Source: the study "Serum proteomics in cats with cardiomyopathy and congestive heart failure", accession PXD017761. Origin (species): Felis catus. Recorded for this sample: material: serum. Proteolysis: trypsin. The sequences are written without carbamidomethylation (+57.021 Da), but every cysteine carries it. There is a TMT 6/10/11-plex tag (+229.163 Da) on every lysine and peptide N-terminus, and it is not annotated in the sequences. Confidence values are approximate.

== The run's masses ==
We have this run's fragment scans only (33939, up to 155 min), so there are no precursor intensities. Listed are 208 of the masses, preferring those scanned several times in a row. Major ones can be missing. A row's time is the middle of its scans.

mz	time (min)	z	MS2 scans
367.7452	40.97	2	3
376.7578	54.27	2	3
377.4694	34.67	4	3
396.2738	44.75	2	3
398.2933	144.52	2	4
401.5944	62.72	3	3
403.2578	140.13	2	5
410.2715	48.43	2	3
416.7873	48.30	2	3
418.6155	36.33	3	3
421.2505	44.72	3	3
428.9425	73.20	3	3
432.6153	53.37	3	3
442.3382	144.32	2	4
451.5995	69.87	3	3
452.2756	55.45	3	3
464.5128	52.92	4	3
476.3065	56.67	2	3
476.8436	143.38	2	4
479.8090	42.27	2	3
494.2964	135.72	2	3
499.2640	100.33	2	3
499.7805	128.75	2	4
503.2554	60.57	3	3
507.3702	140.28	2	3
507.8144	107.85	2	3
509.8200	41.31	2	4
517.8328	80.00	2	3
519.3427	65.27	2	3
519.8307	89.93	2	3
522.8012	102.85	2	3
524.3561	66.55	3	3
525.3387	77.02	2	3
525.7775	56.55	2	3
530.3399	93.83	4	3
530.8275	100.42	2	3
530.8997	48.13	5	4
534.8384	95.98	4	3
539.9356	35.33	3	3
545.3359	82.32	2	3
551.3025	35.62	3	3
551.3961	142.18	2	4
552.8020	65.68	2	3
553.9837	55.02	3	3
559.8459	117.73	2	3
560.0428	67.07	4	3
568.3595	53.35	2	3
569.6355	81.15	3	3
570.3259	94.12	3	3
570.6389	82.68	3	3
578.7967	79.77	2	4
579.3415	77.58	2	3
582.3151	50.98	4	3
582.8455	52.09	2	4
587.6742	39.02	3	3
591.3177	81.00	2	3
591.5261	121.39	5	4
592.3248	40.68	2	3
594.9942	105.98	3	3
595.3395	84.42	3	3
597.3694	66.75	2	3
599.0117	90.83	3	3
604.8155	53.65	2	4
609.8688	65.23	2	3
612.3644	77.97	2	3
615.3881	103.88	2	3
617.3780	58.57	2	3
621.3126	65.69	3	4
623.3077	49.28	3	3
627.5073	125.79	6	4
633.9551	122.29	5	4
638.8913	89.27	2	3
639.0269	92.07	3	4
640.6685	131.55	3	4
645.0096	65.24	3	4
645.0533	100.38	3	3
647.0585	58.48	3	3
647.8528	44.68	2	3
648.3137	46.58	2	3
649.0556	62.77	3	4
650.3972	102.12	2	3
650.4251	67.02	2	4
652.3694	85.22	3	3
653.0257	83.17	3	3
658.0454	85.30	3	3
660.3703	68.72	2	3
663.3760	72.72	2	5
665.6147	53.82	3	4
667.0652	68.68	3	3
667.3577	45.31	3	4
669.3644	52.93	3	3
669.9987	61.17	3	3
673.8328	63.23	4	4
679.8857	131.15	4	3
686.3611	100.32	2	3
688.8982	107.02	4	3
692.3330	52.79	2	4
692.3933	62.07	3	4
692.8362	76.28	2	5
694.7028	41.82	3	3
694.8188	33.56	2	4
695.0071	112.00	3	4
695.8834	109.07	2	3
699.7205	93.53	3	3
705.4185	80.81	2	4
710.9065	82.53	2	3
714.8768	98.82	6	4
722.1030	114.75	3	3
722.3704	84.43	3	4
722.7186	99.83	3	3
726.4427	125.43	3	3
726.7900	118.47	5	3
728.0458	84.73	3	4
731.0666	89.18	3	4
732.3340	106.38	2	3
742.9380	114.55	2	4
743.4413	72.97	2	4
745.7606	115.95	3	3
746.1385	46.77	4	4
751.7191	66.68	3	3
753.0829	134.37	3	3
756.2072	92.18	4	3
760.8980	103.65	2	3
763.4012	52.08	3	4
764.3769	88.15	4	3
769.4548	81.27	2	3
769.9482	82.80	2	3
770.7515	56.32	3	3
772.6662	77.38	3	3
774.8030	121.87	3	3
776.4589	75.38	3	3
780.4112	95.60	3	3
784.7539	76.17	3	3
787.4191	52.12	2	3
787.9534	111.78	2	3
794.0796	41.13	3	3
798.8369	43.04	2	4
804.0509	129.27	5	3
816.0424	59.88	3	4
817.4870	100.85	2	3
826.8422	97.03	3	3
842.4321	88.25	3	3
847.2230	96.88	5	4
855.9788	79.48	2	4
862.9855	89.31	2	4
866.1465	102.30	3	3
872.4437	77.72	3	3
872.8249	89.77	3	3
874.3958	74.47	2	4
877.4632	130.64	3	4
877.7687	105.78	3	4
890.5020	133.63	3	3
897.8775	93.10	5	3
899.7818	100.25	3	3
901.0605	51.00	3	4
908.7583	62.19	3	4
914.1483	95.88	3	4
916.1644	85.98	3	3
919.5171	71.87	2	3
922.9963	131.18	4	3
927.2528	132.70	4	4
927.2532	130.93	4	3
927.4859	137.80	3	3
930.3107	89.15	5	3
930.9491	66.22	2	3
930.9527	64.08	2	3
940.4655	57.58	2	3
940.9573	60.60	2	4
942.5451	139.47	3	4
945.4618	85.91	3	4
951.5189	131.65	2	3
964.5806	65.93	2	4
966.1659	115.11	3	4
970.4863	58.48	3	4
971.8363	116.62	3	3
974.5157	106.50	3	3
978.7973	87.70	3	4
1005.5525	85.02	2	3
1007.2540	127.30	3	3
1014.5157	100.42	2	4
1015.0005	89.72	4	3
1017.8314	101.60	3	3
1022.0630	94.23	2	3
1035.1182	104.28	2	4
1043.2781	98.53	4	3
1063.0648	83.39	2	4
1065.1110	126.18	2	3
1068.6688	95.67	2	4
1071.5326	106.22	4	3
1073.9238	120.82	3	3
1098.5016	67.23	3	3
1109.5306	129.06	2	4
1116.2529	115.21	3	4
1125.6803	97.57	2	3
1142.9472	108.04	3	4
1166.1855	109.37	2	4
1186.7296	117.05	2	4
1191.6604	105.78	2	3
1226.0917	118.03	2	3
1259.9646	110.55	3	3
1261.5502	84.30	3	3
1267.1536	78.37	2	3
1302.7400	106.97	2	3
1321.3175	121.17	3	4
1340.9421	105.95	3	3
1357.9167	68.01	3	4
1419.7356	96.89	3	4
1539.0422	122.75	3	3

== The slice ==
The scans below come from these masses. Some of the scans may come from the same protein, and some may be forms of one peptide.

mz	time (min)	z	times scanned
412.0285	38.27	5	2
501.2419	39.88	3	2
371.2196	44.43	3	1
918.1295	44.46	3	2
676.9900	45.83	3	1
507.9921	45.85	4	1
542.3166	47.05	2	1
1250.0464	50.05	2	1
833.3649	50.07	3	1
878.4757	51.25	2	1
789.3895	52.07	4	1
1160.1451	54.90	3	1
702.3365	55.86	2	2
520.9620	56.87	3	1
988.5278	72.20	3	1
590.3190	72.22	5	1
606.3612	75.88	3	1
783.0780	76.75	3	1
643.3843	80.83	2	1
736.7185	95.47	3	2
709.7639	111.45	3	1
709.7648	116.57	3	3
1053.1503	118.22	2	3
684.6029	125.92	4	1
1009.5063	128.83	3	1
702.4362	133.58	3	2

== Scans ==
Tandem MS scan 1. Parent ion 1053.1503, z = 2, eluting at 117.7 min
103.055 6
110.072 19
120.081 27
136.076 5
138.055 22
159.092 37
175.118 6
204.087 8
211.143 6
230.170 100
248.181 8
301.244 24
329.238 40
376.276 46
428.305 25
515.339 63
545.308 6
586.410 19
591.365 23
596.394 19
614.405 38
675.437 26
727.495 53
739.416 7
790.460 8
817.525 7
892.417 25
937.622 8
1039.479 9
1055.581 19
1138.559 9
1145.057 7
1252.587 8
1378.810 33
Assigned peaks: 376.276 -> y1 +K; 675.437 -> y3 +WL; 790.460 -> y4 +D; 1055.581 -> y6 +HQ; 1378.810 -> y9 +PIL; 329.238 -> b1 +V; 428.305 -> b2 +V; 515.339 -> b3 +S; 614.405 -> b4 +V; 727.495 -> b5 +L; 937.622 -> b7 +PI; 596.394 -> b4-H2O; 301.244 -> a1; 586.410 -> a4; 211.143 -> int. LP; 110.072 -> imm H; 159.092 -> imm W; 230.170 -> whole tag
Possible identities: {"VVSVLPILHQDWLK": 0.99}

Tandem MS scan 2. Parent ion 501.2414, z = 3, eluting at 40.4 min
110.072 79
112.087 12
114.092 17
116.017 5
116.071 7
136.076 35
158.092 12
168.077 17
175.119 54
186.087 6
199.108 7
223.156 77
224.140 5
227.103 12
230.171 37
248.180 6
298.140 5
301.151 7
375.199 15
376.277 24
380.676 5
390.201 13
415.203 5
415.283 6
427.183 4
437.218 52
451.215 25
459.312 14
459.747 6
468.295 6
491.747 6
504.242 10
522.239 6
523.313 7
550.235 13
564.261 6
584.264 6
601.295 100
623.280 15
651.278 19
Assigned peaks: no ion series assigned
Possible identities: unknown

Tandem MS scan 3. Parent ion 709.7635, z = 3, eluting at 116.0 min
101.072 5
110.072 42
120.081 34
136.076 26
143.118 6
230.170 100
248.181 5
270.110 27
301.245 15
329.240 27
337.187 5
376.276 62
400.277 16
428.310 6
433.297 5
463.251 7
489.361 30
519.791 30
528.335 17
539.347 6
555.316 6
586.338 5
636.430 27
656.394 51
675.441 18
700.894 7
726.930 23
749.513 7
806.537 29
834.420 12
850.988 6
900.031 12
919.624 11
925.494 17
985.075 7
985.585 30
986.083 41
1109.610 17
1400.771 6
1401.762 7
Assigned peaks: 376.276 -> y1 +K; 489.361 -> y2 +L; 675.441 -> y3 +W; 1400.771 -> y9; 700.894 -> y9++; 900.031 -> y13++; 329.240 -> b1 +V; 428.310 -> b2 +V; 726.930 -> b11++; 806.537 -> b6-H2O; 919.624 -> b7-H2O; 301.245 -> a1; 101.072 -> imm Q; 110.072 -> imm H; 230.170 -> whole tag; 1401.762 -> y9 iso1
Possible identities: {"VVSVLPILHQDWLK + a sodium ion in place of a proton (+21.982 Da) (site open)": 0.40}

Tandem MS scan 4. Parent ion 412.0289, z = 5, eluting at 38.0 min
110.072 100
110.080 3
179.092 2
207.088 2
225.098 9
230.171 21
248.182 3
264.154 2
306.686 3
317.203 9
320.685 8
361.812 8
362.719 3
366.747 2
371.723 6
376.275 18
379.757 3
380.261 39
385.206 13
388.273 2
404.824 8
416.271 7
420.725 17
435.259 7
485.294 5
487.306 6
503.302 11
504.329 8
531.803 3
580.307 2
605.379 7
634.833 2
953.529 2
Assigned peaks: 376.275 -> y1 +K; 504.329 -> y2 +Q; 605.379 -> y3 +T; 371.723 -> y4++ +H; 317.203 -> b1 +S; 416.271 -> b2 +V; 503.302 -> b3 +S; 320.685 -> b4++ +H; 385.206 -> b5++ +E; 420.725 -> b6++ +A; 953.529 -> b7 +L; 487.306 -> y2-NH3; 362.719 -> y4-H2O++; 485.294 -> b3-H2O; 580.307 -> b9-H2O++; 388.273 -> a2; 207.088 -> int. SH-H2O; 225.098 -> int. SH; 110.072 -> imm H; 230.171 -> whole tag
Possible identities: {"SVSHEALHSHHTQK": 0.99}

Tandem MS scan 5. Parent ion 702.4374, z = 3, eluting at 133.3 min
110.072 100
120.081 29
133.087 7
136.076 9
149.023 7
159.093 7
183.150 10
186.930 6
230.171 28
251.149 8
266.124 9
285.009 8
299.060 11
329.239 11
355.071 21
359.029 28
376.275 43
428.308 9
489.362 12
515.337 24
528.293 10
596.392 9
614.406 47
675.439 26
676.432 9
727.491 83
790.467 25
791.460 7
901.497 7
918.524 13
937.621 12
Same neutral mass as scan 1, in a different charge state, but 16 min later. Shared peaks include that scan's b2, b3, b4, b5, b7, y1, y3 and y4.
Assigned peaks: 376.275 -> y1 +K; 489.362 -> y2 +L; 675.439 -> y3 +W; 790.467 -> y4 +D; 918.524 -> y5 +Q; 528.293 -> y6++ +H; 329.239 -> b1 +V; 428.308 -> b2 +V; 515.337 -> b3 +S; 614.406 -> b4 +V; 727.491 -> b5 +L; 937.621 -> b7 +PI; 901.497 -> y5-NH3; 596.392 -> b4-H2O; 251.149 -> int. LH; 266.124 -> int. HQ; 110.072 -> imm H; 159.093 -> imm W; 230.171 -> whole tag
Possible identities: {"VVSVLPILHQDWLK": 0.99}

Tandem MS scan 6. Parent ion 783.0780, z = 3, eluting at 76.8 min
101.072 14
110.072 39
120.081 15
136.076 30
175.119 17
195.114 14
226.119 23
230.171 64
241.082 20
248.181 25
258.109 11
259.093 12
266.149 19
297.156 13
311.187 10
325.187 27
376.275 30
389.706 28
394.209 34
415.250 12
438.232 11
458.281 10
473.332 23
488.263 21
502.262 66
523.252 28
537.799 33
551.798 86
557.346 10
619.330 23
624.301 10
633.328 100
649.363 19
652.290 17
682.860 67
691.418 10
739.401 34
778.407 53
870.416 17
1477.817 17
Assigned peaks: 870.416 -> y8; 415.250 -> b2 +GQ; 649.363 -> b4 +PH; 325.187 -> b4++; 778.407 -> b5 +E; 389.706 -> b5++; 438.232 -> b6++ +P; 502.262 -> b7++ +Q; 551.798 -> b8++ +V; 633.328 -> b9++ +Y; 682.860 -> b10++ +V; 1477.817 -> b11 +L; 739.401 -> b11++; 195.114 -> int. PP; 226.119 -> int. QP; 241.082 -> int. EE-H2O; 258.109 -> int. QE; 259.093 -> int. EE; 266.149 -> int. PPA; 297.156 -> int. PAQ; 394.209 -> int. PPAQ; 523.252 -> int. PPAQE; 652.290 -> int. PPAQEE; 101.072 -> imm Q; 110.072 -> imm H; 136.076 -> imm Y; 230.171 -> whole tag
Possible identities: {"GQPHEPQVYVLPPAQEELS": 0.99}

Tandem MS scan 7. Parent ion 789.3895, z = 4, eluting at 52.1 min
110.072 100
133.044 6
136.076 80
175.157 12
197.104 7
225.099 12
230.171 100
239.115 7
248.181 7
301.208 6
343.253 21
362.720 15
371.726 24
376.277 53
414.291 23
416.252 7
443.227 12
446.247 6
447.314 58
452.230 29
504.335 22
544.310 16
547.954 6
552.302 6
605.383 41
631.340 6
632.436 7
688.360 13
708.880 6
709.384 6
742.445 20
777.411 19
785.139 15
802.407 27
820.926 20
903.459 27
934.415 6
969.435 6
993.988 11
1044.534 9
Assigned peaks: 376.277 -> y1 +K; 504.335 -> y2 +Q; 605.383 -> y3 +T; 742.445 -> y4 +H; 371.726 -> y4++; 552.302 -> y7++ +HSH; 708.880 -> y10++ +EAL; 777.411 -> y11++ +H; 820.926 -> y12++ +S; 993.988 -> y15++ +CSV; 1044.534 -> y16++ +T; 416.252 -> b1 +W; 544.310 -> b2 +Q; 631.340 -> b3 +S; 688.360 -> b4 +G; 802.407 -> b5 +N; 903.459 -> b6 +T; 969.435 -> b15++; 362.720 -> y4-H2O++; 197.104 -> int. SH-CO; 225.099 -> int. SH; 239.115 -> int. HT; 110.072 -> imm H; 133.044 -> imm C(cam); 136.076 -> imm Y; 230.171 -> whole tag; 709.384 -> y10++ iso1
Possible identities: {"WQSGNTYTCSVSHEALHSHHTQK picked at isotope +1": 0.99}

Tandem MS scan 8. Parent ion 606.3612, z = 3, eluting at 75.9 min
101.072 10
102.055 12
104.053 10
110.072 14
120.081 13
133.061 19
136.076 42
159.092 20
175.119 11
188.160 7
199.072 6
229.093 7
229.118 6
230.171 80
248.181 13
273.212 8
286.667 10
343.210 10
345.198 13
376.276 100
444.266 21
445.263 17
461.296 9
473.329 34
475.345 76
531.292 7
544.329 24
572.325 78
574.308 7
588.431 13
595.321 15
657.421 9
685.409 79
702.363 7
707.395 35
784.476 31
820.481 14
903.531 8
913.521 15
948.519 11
Assigned peaks: 175.119 -> y1 +R; 544.329 -> y4 +QQI; 948.519 -> y7 +AWF; 531.292 -> y8++ +I; 101.072 -> imm Q; 102.055 -> imm E; 120.081 -> imm F; 159.092 -> imm W; 230.171 -> whole tag
Possible identities: {"LEGLLIAWFQQIR picked at isotope +1": 0.30}

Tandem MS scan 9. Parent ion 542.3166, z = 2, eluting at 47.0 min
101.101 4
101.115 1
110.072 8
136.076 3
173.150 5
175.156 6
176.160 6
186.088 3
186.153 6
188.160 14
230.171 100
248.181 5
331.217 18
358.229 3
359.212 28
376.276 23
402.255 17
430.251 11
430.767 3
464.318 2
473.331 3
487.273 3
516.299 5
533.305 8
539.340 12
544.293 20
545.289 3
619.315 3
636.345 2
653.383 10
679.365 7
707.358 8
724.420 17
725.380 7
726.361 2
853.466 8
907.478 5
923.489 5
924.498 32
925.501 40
Assigned peaks: no ion series assigned
Possible identities: no peptide assigned

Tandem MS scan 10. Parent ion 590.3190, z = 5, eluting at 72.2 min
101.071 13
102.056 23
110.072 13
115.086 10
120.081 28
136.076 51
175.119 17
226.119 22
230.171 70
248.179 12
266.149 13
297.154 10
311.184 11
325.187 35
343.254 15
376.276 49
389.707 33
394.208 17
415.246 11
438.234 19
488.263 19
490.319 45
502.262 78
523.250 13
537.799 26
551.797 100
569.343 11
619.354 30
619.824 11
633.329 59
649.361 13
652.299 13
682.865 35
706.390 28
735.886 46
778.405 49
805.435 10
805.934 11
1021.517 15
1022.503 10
Compared with scan 6, the neutral mass is about 600.35 Da heavier. Recurring here: scan 6's b4++, b5, b5++, b6++, b7++, b8++, b9++ and b10++.
Assigned peaks: 376.276 -> y1 +K; 490.319 -> y2 +N; 619.354 -> y3 +E; 706.390 -> y4 +S; 735.886 -> y11++; 415.246 -> b2 +GQ; 649.361 -> b4 +PH; 325.187 -> b4++; 778.405 -> b5 +E; 389.707 -> b5++; 438.234 -> b6++ +P; 502.262 -> b7++ +Q; 551.797 -> b8++ +V; 633.329 -> b9++ +Y; 682.865 -> b10++ +V; 226.119 -> int. QP; 266.149 -> int. PPA; 297.154 -> int. PAQ; 394.208 -> int. PPAQ; 523.250 -> int. PPAQE; 652.299 -> int. PPAQEE; 101.071 -> imm Q; 102.056 -> imm E; 110.072 -> imm H; 136.076 -> imm Y; 230.171 -> whole tag
Possible identities: {"GQPHEPQVYVLPPAQEELSENK": 0.99}

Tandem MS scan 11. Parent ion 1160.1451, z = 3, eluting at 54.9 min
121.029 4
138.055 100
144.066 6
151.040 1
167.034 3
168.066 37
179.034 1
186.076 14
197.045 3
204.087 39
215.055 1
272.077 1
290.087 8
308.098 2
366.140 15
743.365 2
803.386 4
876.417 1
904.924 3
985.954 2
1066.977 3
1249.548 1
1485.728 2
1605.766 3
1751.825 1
Assigned peaks: no ion series assigned
Possible identities: no peptide assigned

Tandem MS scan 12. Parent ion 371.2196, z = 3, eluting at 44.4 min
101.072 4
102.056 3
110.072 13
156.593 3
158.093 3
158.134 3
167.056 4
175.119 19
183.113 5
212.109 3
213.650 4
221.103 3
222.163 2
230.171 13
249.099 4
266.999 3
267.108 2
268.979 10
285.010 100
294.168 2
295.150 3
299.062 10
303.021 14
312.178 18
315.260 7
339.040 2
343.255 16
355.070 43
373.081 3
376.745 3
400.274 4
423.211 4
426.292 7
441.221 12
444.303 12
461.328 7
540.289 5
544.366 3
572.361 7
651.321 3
Assigned peaks: 175.119 -> y1 +R; 312.178 -> y2 +H; 156.593 -> y2++; 441.221 -> y3 +E; 540.289 -> y4 +V; 343.255 -> b1 +L; 444.303 -> b2 +T; 572.361 -> b3 +Q; 158.093 -> y1-NH3; 294.168 -> y2-H2O; 295.150 -> y2-NH3; 423.211 -> y3-H2O; 212.109 -> y3-H2O++; 651.321 -> y5-NH3; 426.292 -> b2-H2O; 315.260 -> a1; 544.366 -> a3; 101.072 -> imm Q; 102.056 -> imm E; 110.072 -> imm H; 230.171 -> whole tag
Possible identities: {"LTQVEHR": 0.99}

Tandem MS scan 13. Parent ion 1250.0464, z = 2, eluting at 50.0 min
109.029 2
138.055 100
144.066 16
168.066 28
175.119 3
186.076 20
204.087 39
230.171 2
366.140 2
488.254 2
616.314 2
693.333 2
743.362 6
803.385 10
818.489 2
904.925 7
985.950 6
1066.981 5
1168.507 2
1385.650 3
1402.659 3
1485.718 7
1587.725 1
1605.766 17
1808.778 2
Assigned peaks: 175.119 -> y1 +R; 488.254 -> b2 +EE; 616.314 -> b3 +Q; 138.055 -> oxonium HexNAc fragment; 144.066 -> oxonium HexNAc fragment; 168.066 -> oxonium HexNAc-2H2O; 186.076 -> oxonium HexNAc-H2O; 204.087 -> oxonium HexNAc; 366.140 -> oxonium HexHexNAc; 803.385 -> Y1++; 904.925 -> Y2++; 985.950 -> Y3++; 1066.981 -> Y4++; 1402.659 -> Y0; 1605.766 -> Y1; 230.171 -> whole tag
Possible identities: {"EEQFN[Glycan:HexNAc3Hex3]STYR picked at isotope +1": 0.90}

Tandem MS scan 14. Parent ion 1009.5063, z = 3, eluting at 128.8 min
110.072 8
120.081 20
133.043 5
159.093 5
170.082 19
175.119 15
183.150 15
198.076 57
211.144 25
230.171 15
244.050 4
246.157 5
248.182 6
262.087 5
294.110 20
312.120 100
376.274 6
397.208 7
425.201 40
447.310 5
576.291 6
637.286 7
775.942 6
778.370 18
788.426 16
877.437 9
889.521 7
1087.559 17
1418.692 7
Assigned peaks: no ion series assigned
Possible identities: no confident match

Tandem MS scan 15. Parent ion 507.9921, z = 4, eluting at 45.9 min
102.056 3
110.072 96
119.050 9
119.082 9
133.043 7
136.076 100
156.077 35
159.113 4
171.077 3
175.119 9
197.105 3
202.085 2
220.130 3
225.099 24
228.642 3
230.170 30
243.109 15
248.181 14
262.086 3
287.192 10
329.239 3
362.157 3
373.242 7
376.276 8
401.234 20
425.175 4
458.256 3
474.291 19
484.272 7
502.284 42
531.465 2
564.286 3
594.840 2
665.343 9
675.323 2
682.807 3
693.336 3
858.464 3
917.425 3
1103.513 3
Assigned peaks: 156.077 -> y1 +H; 243.109 -> y2 +S; 564.286 -> y5 +ALH; 693.336 -> y6 +E; 917.425 -> y8 +SH; 1103.513 -> y10 +SV; 682.807 -> y12++ +TC; 287.192 -> b1 +G; 401.234 -> b2 +N; 502.284 -> b3 +T; 665.343 -> b4 +Y; 225.099 -> y2-H2O; 362.157 -> y3-H2O; 675.323 -> y6-H2O; 484.272 -> b3-H2O; 373.242 -> a2; 474.291 -> a3; 262.086 -> int. TC; 102.056 -> imm E; 110.072 -> imm H; 133.043 -> imm C(cam); 136.076 -> imm Y; 230.170 -> whole tag
Possible identities: {"GNTYTCSVSHEALHSH": 0.99}

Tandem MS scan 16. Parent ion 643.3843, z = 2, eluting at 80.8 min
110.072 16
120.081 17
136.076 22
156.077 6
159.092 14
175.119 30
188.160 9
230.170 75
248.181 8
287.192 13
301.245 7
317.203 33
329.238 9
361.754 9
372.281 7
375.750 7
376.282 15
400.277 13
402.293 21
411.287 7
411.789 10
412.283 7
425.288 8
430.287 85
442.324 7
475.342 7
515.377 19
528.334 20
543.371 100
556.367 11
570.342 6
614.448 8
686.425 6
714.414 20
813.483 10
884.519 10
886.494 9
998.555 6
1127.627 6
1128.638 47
Assigned peaks: 175.119 -> y1 +R; 886.494 -> y7; 287.192 -> b1 +G; 400.277 -> b2 +L; 528.334 -> b3 +Q; 714.414 -> b4 +W; 813.483 -> b5 +V; 884.519 -> b6 +A; 998.555 -> b7 +N; 372.281 -> a2; 159.092 -> imm W; 230.170 -> whole tag
Possible identities: {"GLQWVANIR": 0.75}

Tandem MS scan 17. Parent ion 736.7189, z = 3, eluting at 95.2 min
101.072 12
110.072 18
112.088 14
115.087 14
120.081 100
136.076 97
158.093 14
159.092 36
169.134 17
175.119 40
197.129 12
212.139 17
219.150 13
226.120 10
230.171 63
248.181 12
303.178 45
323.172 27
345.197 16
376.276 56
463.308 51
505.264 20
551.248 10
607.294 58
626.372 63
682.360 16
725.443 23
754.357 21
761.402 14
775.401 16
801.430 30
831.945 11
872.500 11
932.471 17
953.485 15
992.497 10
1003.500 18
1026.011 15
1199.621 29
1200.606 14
Assigned peaks: 175.119 -> y1 +R; 303.178 -> y2 +Q; 932.471 -> y7; 1003.500 -> y8 +A; 1199.621 -> y10 +PV; 801.430 -> y13++ +FVR; 345.197 -> b1 +D; 607.294 -> b3 +FD; 754.357 -> b4 +F; 505.264 -> b6++ +VR; 682.360 -> b10++; 775.401 -> b11++ +W; 831.945 -> b12++ +L; 953.485 -> b14++ +NE; 158.093 -> y1-NH3; 992.497 -> b6-NH3; 169.134 -> int. PV-CO; 197.129 -> int. PV; 101.072 -> imm Q; 112.088 -> imm R-NH3; 120.081 -> imm F; 159.092 -> imm W; 230.171 -> whole tag
Possible identities: {"DFDFVRPVASWLNEQR": 0.75}

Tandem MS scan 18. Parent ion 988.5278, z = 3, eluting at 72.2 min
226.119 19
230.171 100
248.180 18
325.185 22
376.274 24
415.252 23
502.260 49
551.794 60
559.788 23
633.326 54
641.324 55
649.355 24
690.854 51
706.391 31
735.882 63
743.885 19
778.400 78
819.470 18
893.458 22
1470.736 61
Assigned peaks: no ion series assigned
Possible identities: unknown

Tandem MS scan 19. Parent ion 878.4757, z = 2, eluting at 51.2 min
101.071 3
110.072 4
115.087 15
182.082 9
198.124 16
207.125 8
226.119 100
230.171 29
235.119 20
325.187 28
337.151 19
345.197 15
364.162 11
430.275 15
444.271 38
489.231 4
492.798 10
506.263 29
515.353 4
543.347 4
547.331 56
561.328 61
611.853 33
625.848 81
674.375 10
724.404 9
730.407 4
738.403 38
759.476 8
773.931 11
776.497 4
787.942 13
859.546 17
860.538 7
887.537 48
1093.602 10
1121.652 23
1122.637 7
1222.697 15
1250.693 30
Assigned peaks: 182.082 -> y1 +Y; 506.263 -> y4 +PQV; 345.197 -> b1 +D; 759.476 -> b3 +KG; 887.537 -> b4 +Q; 492.798 -> b5++ +P; 1121.652 -> b6 +H; 561.328 -> b6++; 1250.693 -> b7 +E; 625.848 -> b7++; 674.375 -> b8++ +P; 738.403 -> b9++ +Q; 787.942 -> b10++ +V; 489.231 -> y4-NH3; 859.546 -> a4; 1222.697 -> a7; 198.124 -> int. QP-CO; 207.125 -> int. PH-CO; 226.119 -> int. QP; 235.119 -> int. PH; 325.187 -> int. PQV; 364.162 -> int. PHE; 543.347 -> int. KGQ; 101.071 -> imm Q; 110.072 -> imm H; 230.171 -> whole tag
Possible identities: {"DKGQPHEPQVY": 0.99}

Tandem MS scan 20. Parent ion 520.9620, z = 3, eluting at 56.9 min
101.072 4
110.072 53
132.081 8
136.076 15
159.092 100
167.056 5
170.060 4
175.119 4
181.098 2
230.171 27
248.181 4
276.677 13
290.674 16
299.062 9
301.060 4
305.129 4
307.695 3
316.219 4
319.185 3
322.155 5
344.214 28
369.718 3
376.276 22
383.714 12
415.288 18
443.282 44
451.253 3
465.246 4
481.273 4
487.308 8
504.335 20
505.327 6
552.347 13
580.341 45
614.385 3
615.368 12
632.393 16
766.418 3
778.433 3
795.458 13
Assigned peaks: 376.276 -> y1 +K; 504.335 -> y2 +Q; 632.393 -> y3 +Q; 795.458 -> y4 +Y; 344.214 -> b1 +N; 443.282 -> b2 +V; 580.341 -> b3 +H; 290.674 -> b3++; 766.418 -> b4 +W; 383.714 -> b4++; 465.246 -> b5++ +Y; 487.308 -> y2-NH3; 614.385 -> y3-H2O; 615.368 -> y3-NH3; 778.433 -> y4-NH3; 316.219 -> a1; 415.288 -> a2; 552.347 -> a3; 101.072 -> imm Q; 110.072 -> imm H; 136.076 -> imm Y; 159.092 -> imm W; 230.171 -> whole tag
Possible identities: {"NVHWYQQK": 0.99}

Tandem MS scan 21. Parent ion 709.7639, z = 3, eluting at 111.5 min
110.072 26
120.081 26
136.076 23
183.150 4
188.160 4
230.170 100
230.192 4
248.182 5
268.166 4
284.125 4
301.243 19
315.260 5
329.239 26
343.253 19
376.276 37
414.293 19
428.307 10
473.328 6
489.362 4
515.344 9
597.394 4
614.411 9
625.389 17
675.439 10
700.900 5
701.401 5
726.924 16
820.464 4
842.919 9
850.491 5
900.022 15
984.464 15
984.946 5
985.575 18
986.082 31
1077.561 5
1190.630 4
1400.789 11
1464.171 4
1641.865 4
Against scan 5, the neutral mass is about 21.98 Da heavier. Recurring here: that scan's b1, b2, b3, b4, y1, y2 and y3.
Assigned peaks: 376.276 -> y1 +K; 489.362 -> y2 +L; 675.439 -> y3 +W; 1077.561 -> y6 +HQD[Cation:Na]; 1400.789 -> y9 +PIL; 700.900 -> y9++; 850.491 -> y12++ +SVL; 900.022 -> y13++ +V; 329.239 -> b1 +V; 428.307 -> b2 +V; 515.344 -> b3 +S; 614.411 -> b4 +V; 726.924 -> b11++; 301.243 -> a1; 110.072 -> imm H; 230.170 -> whole tag; 701.401 -> y9++ iso1
Possible identities: {"VVSVLPILHQDWLK and a sodium ion in place of a proton (+21.982 Da), position not fixed by the fragments": 0.90}

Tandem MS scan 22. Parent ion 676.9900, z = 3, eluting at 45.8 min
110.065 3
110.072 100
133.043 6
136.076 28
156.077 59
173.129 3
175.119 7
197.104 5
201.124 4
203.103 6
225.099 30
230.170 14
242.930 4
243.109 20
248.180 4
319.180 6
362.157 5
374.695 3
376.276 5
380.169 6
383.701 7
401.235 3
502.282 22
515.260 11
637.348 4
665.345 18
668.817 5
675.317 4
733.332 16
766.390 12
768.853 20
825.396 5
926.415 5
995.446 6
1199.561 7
The same neutral mass as scan 15, at another charge and at about the same time. Recurring here: that scan's b2, b3, b4, y1 and y2.
Assigned peaks: 156.077 -> y1 +H; 243.109 -> y2 +S; 380.169 -> y3 +H; 401.235 -> b2 +GN; 502.282 -> b3 +T; 665.345 -> b4 +Y; 766.390 -> b5 +T; 926.415 -> b6 +C; 1199.561 -> b9 +SVS; 668.817 -> b10++ +H; 733.332 -> b11++ +E; 768.853 -> b12++ +A; 825.396 -> b13++ +L; 225.099 -> y2-H2O; 362.157 -> y3-H2O; 675.317 -> y6-H2O; 995.446 -> b7-H2O; 637.348 -> a4; 110.072 -> imm H; 133.043 -> imm C(cam); 136.076 -> imm Y; 230.170 -> whole tag
Possible identities: {"GNTYTCSVSHEALHSH": 0.99}

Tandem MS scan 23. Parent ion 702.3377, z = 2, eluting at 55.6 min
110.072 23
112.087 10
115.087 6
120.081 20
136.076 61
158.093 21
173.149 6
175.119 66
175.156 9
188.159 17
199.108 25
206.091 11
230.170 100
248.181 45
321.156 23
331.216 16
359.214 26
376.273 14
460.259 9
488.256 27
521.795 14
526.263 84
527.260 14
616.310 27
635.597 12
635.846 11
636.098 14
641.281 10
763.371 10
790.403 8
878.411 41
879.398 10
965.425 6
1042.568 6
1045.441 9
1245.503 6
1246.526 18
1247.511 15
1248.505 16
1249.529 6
Assigned peaks: 175.119 -> y1 +R; 526.263 -> y4 +STY; 641.281 -> y5 +N[Deamidated]; 1045.441 -> y8 +EQF; 359.214 -> b1 +E; 488.256 -> b2 +E; 616.310 -> b3 +Q; 763.371 -> b4 +F; 878.411 -> b5 +N[Deamidated]; 965.425 -> b6 +S; 158.093 -> y1-NH3; 321.156 -> y2-NH3; 331.216 -> a1; 460.259 -> a2; 112.087 -> imm R-NH3; 120.081 -> imm F; 136.076 -> imm Y; 230.170 -> whole tag
Possible identities: {"EEQFN[Deamidated]STYR": 0.99}

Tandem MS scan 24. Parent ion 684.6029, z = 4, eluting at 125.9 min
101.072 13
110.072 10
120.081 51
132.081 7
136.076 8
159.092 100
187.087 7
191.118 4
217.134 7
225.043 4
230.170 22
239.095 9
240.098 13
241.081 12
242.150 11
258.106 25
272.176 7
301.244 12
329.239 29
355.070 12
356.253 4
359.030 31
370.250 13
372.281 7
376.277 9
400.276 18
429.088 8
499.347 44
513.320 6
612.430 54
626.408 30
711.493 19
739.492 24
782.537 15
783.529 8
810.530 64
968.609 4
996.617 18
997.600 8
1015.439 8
Assigned peaks: no ion series assigned
Possible identities: no peptide assigned

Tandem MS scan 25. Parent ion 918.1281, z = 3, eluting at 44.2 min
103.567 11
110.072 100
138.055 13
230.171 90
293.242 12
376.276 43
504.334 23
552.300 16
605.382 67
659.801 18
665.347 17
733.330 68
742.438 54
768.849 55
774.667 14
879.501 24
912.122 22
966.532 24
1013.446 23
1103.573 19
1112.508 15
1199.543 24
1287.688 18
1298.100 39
Compared with scan 4, the neutral mass is about 696.25 Da heavier. The peaks in common include that scan's y1, y2 and y3. Moved by the same mass, divided by the ion's charge: scan 4's b1 to 1013.446 (b7 here), b2 to 1112.508 (b8 here), b3 to 1199.543 (b9 here), b5++ to 733.330 (b11++ here), b6++ to 768.849 (b12++ here).
Assigned peaks: 376.276 -> y1 +K; 504.334 -> y2 +Q; 605.382 -> y3 +T; 742.438 -> y4 +H; 879.501 -> y5 +H; 966.532 -> y6 +S; 1103.573 -> y7 +H; 552.300 -> y7++; 1287.688 -> y9 +AL; 665.347 -> b4; 1013.446 -> b7 +TCS; 1112.508 -> b8 +V; 1199.543 -> b9 +S; 733.330 -> b11++ +HE; 768.849 -> b12++ +A; 659.801 -> b10-H2O++; 912.122 -> precursor-H2O+++; 110.072 -> imm H; 230.171 -> whole tag
Possible identities: {"GNTYTCSVSHEALHSHHTQK": 0.99}

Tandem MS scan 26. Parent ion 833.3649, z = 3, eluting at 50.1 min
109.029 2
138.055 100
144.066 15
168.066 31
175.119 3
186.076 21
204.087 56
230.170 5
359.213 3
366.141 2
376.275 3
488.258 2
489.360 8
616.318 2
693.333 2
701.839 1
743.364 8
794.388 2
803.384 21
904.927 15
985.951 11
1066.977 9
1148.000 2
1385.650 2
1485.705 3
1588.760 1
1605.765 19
Assigned peaks: 175.119 -> y1 +R; 359.213 -> b1 +E; 488.258 -> b2 +E; 616.318 -> b3 +Q; 138.055 -> oxonium HexNAc fragment; 144.066 -> oxonium HexNAc fragment; 168.066 -> oxonium HexNAc-2H2O; 186.076 -> oxonium HexNAc-H2O; 204.087 -> oxonium HexNAc; 366.141 -> oxonium HexHexNAc; 701.839 -> Y0++; 803.384 -> Y1++; 904.927 -> Y2++; 985.951 -> Y3++; 1066.977 -> Y4++; 1148.000 -> Y5++; 1605.765 -> Y1; 230.170 -> whole tag
Possible identities: {"EEQFN[Glycan:HexNAc3Hex3]STYR": 0.90}

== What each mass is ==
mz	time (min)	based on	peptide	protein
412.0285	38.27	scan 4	SVSHEALHSHHTQK	Ig-like domain-containing protein (A0ABI7Y1J8)
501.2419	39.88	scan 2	unknown	-
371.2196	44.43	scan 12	LTQVEHR	SERPINF1 of Bos taurus, a contaminant
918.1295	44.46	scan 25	GNTYTCSVSHEALHSHHTQK	Ig-like domain-containing protein (A0ABI7Y1J8)
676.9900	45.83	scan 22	GNTYTCSVSHEALHSH	Ig-like domain-containing protein (A0ABI7Y1J8)
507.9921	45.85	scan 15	GNTYTCSVSHEALHSH	Ig-like domain-containing protein (A0ABI7Y1J8)
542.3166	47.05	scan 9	unknown	-
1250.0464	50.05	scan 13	EEQFN[Glycan:HexNAc3Hex3]STYR picked at isotope +1	Ig-like domain-containing protein (A0ABI7Y1J8)
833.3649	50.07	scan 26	EEQFN[Glycan:HexNAc3Hex3]STYR	Ig-like domain-containing protein (A0ABI7Y1J8)
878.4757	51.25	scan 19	DKGQPHEPQVY	Ig-like domain-containing protein (A0ABI7Y1J8)
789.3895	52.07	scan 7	WQSGNTYTCSVSHEALHSHHTQK picked at isotope +1	Ig-like domain-containing protein (A0ABI7Y1J8)
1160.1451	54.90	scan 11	unknown	-
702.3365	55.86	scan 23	EEQFN[Deamidated]STYR	Ig-like domain-containing protein (A0ABI7Y1J8)
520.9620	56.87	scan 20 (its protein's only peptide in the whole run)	NVHWYQQK	Ig-like domain-containing protein (A0ABI7ZW30) (rests on one peptide)
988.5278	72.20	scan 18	unknown	-
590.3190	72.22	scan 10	GQPHEPQVYVLPPAQEELSENK	Ig-like domain-containing protein (A0ABI7Y1J8)
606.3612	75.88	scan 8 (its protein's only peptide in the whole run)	LEGLLIAWFQQIR picked at isotope +1 (only a guess)	CENPB, if the peptide is right (rests on one peptide)
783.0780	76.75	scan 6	GQPHEPQVYVLPPAQEELS	Ig-like domain-containing protein (A0ABI7Y1J8)
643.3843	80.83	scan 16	GLQWVANIR (uncertain)	-
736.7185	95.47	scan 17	DFDFVRPVASWLNEQR (uncertain)	-
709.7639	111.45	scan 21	VVSVLPILHQDWLK + a sodium ion in place of a proton (+21.982 Da) (site open)	Ig-like domain-containing protein (A0ABI7Y1J8)
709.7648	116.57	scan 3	VVSVLPILHQDWLK plus a sodium ion in place of a proton (+21.982 Da), site not determined (only a guess)	Ig-like domain-containing protein (A0ABI7Y1J8), if the peptide is right
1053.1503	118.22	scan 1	VVSVLPILHQDWLK	Ig-like domain-containing protein (A0ABI7Y1J8)
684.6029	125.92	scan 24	unknown	-
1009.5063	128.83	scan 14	unknown	-
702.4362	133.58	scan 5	VVSVLPILHQDWLK	Ig-like domain-containing protein (A0ABI7Y1J8)

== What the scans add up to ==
- Scans 1, 4, 5, 6, 7, 10, 13, 15, 19, 21, 22, 23, 25 and 26: 9 peptides of Ig-like domain-containing protein (A0ABI7Y1J8). These scans cover residues 315-337, 361-384 and 441-463 of its 471 residues. Scan 3 may belong here too.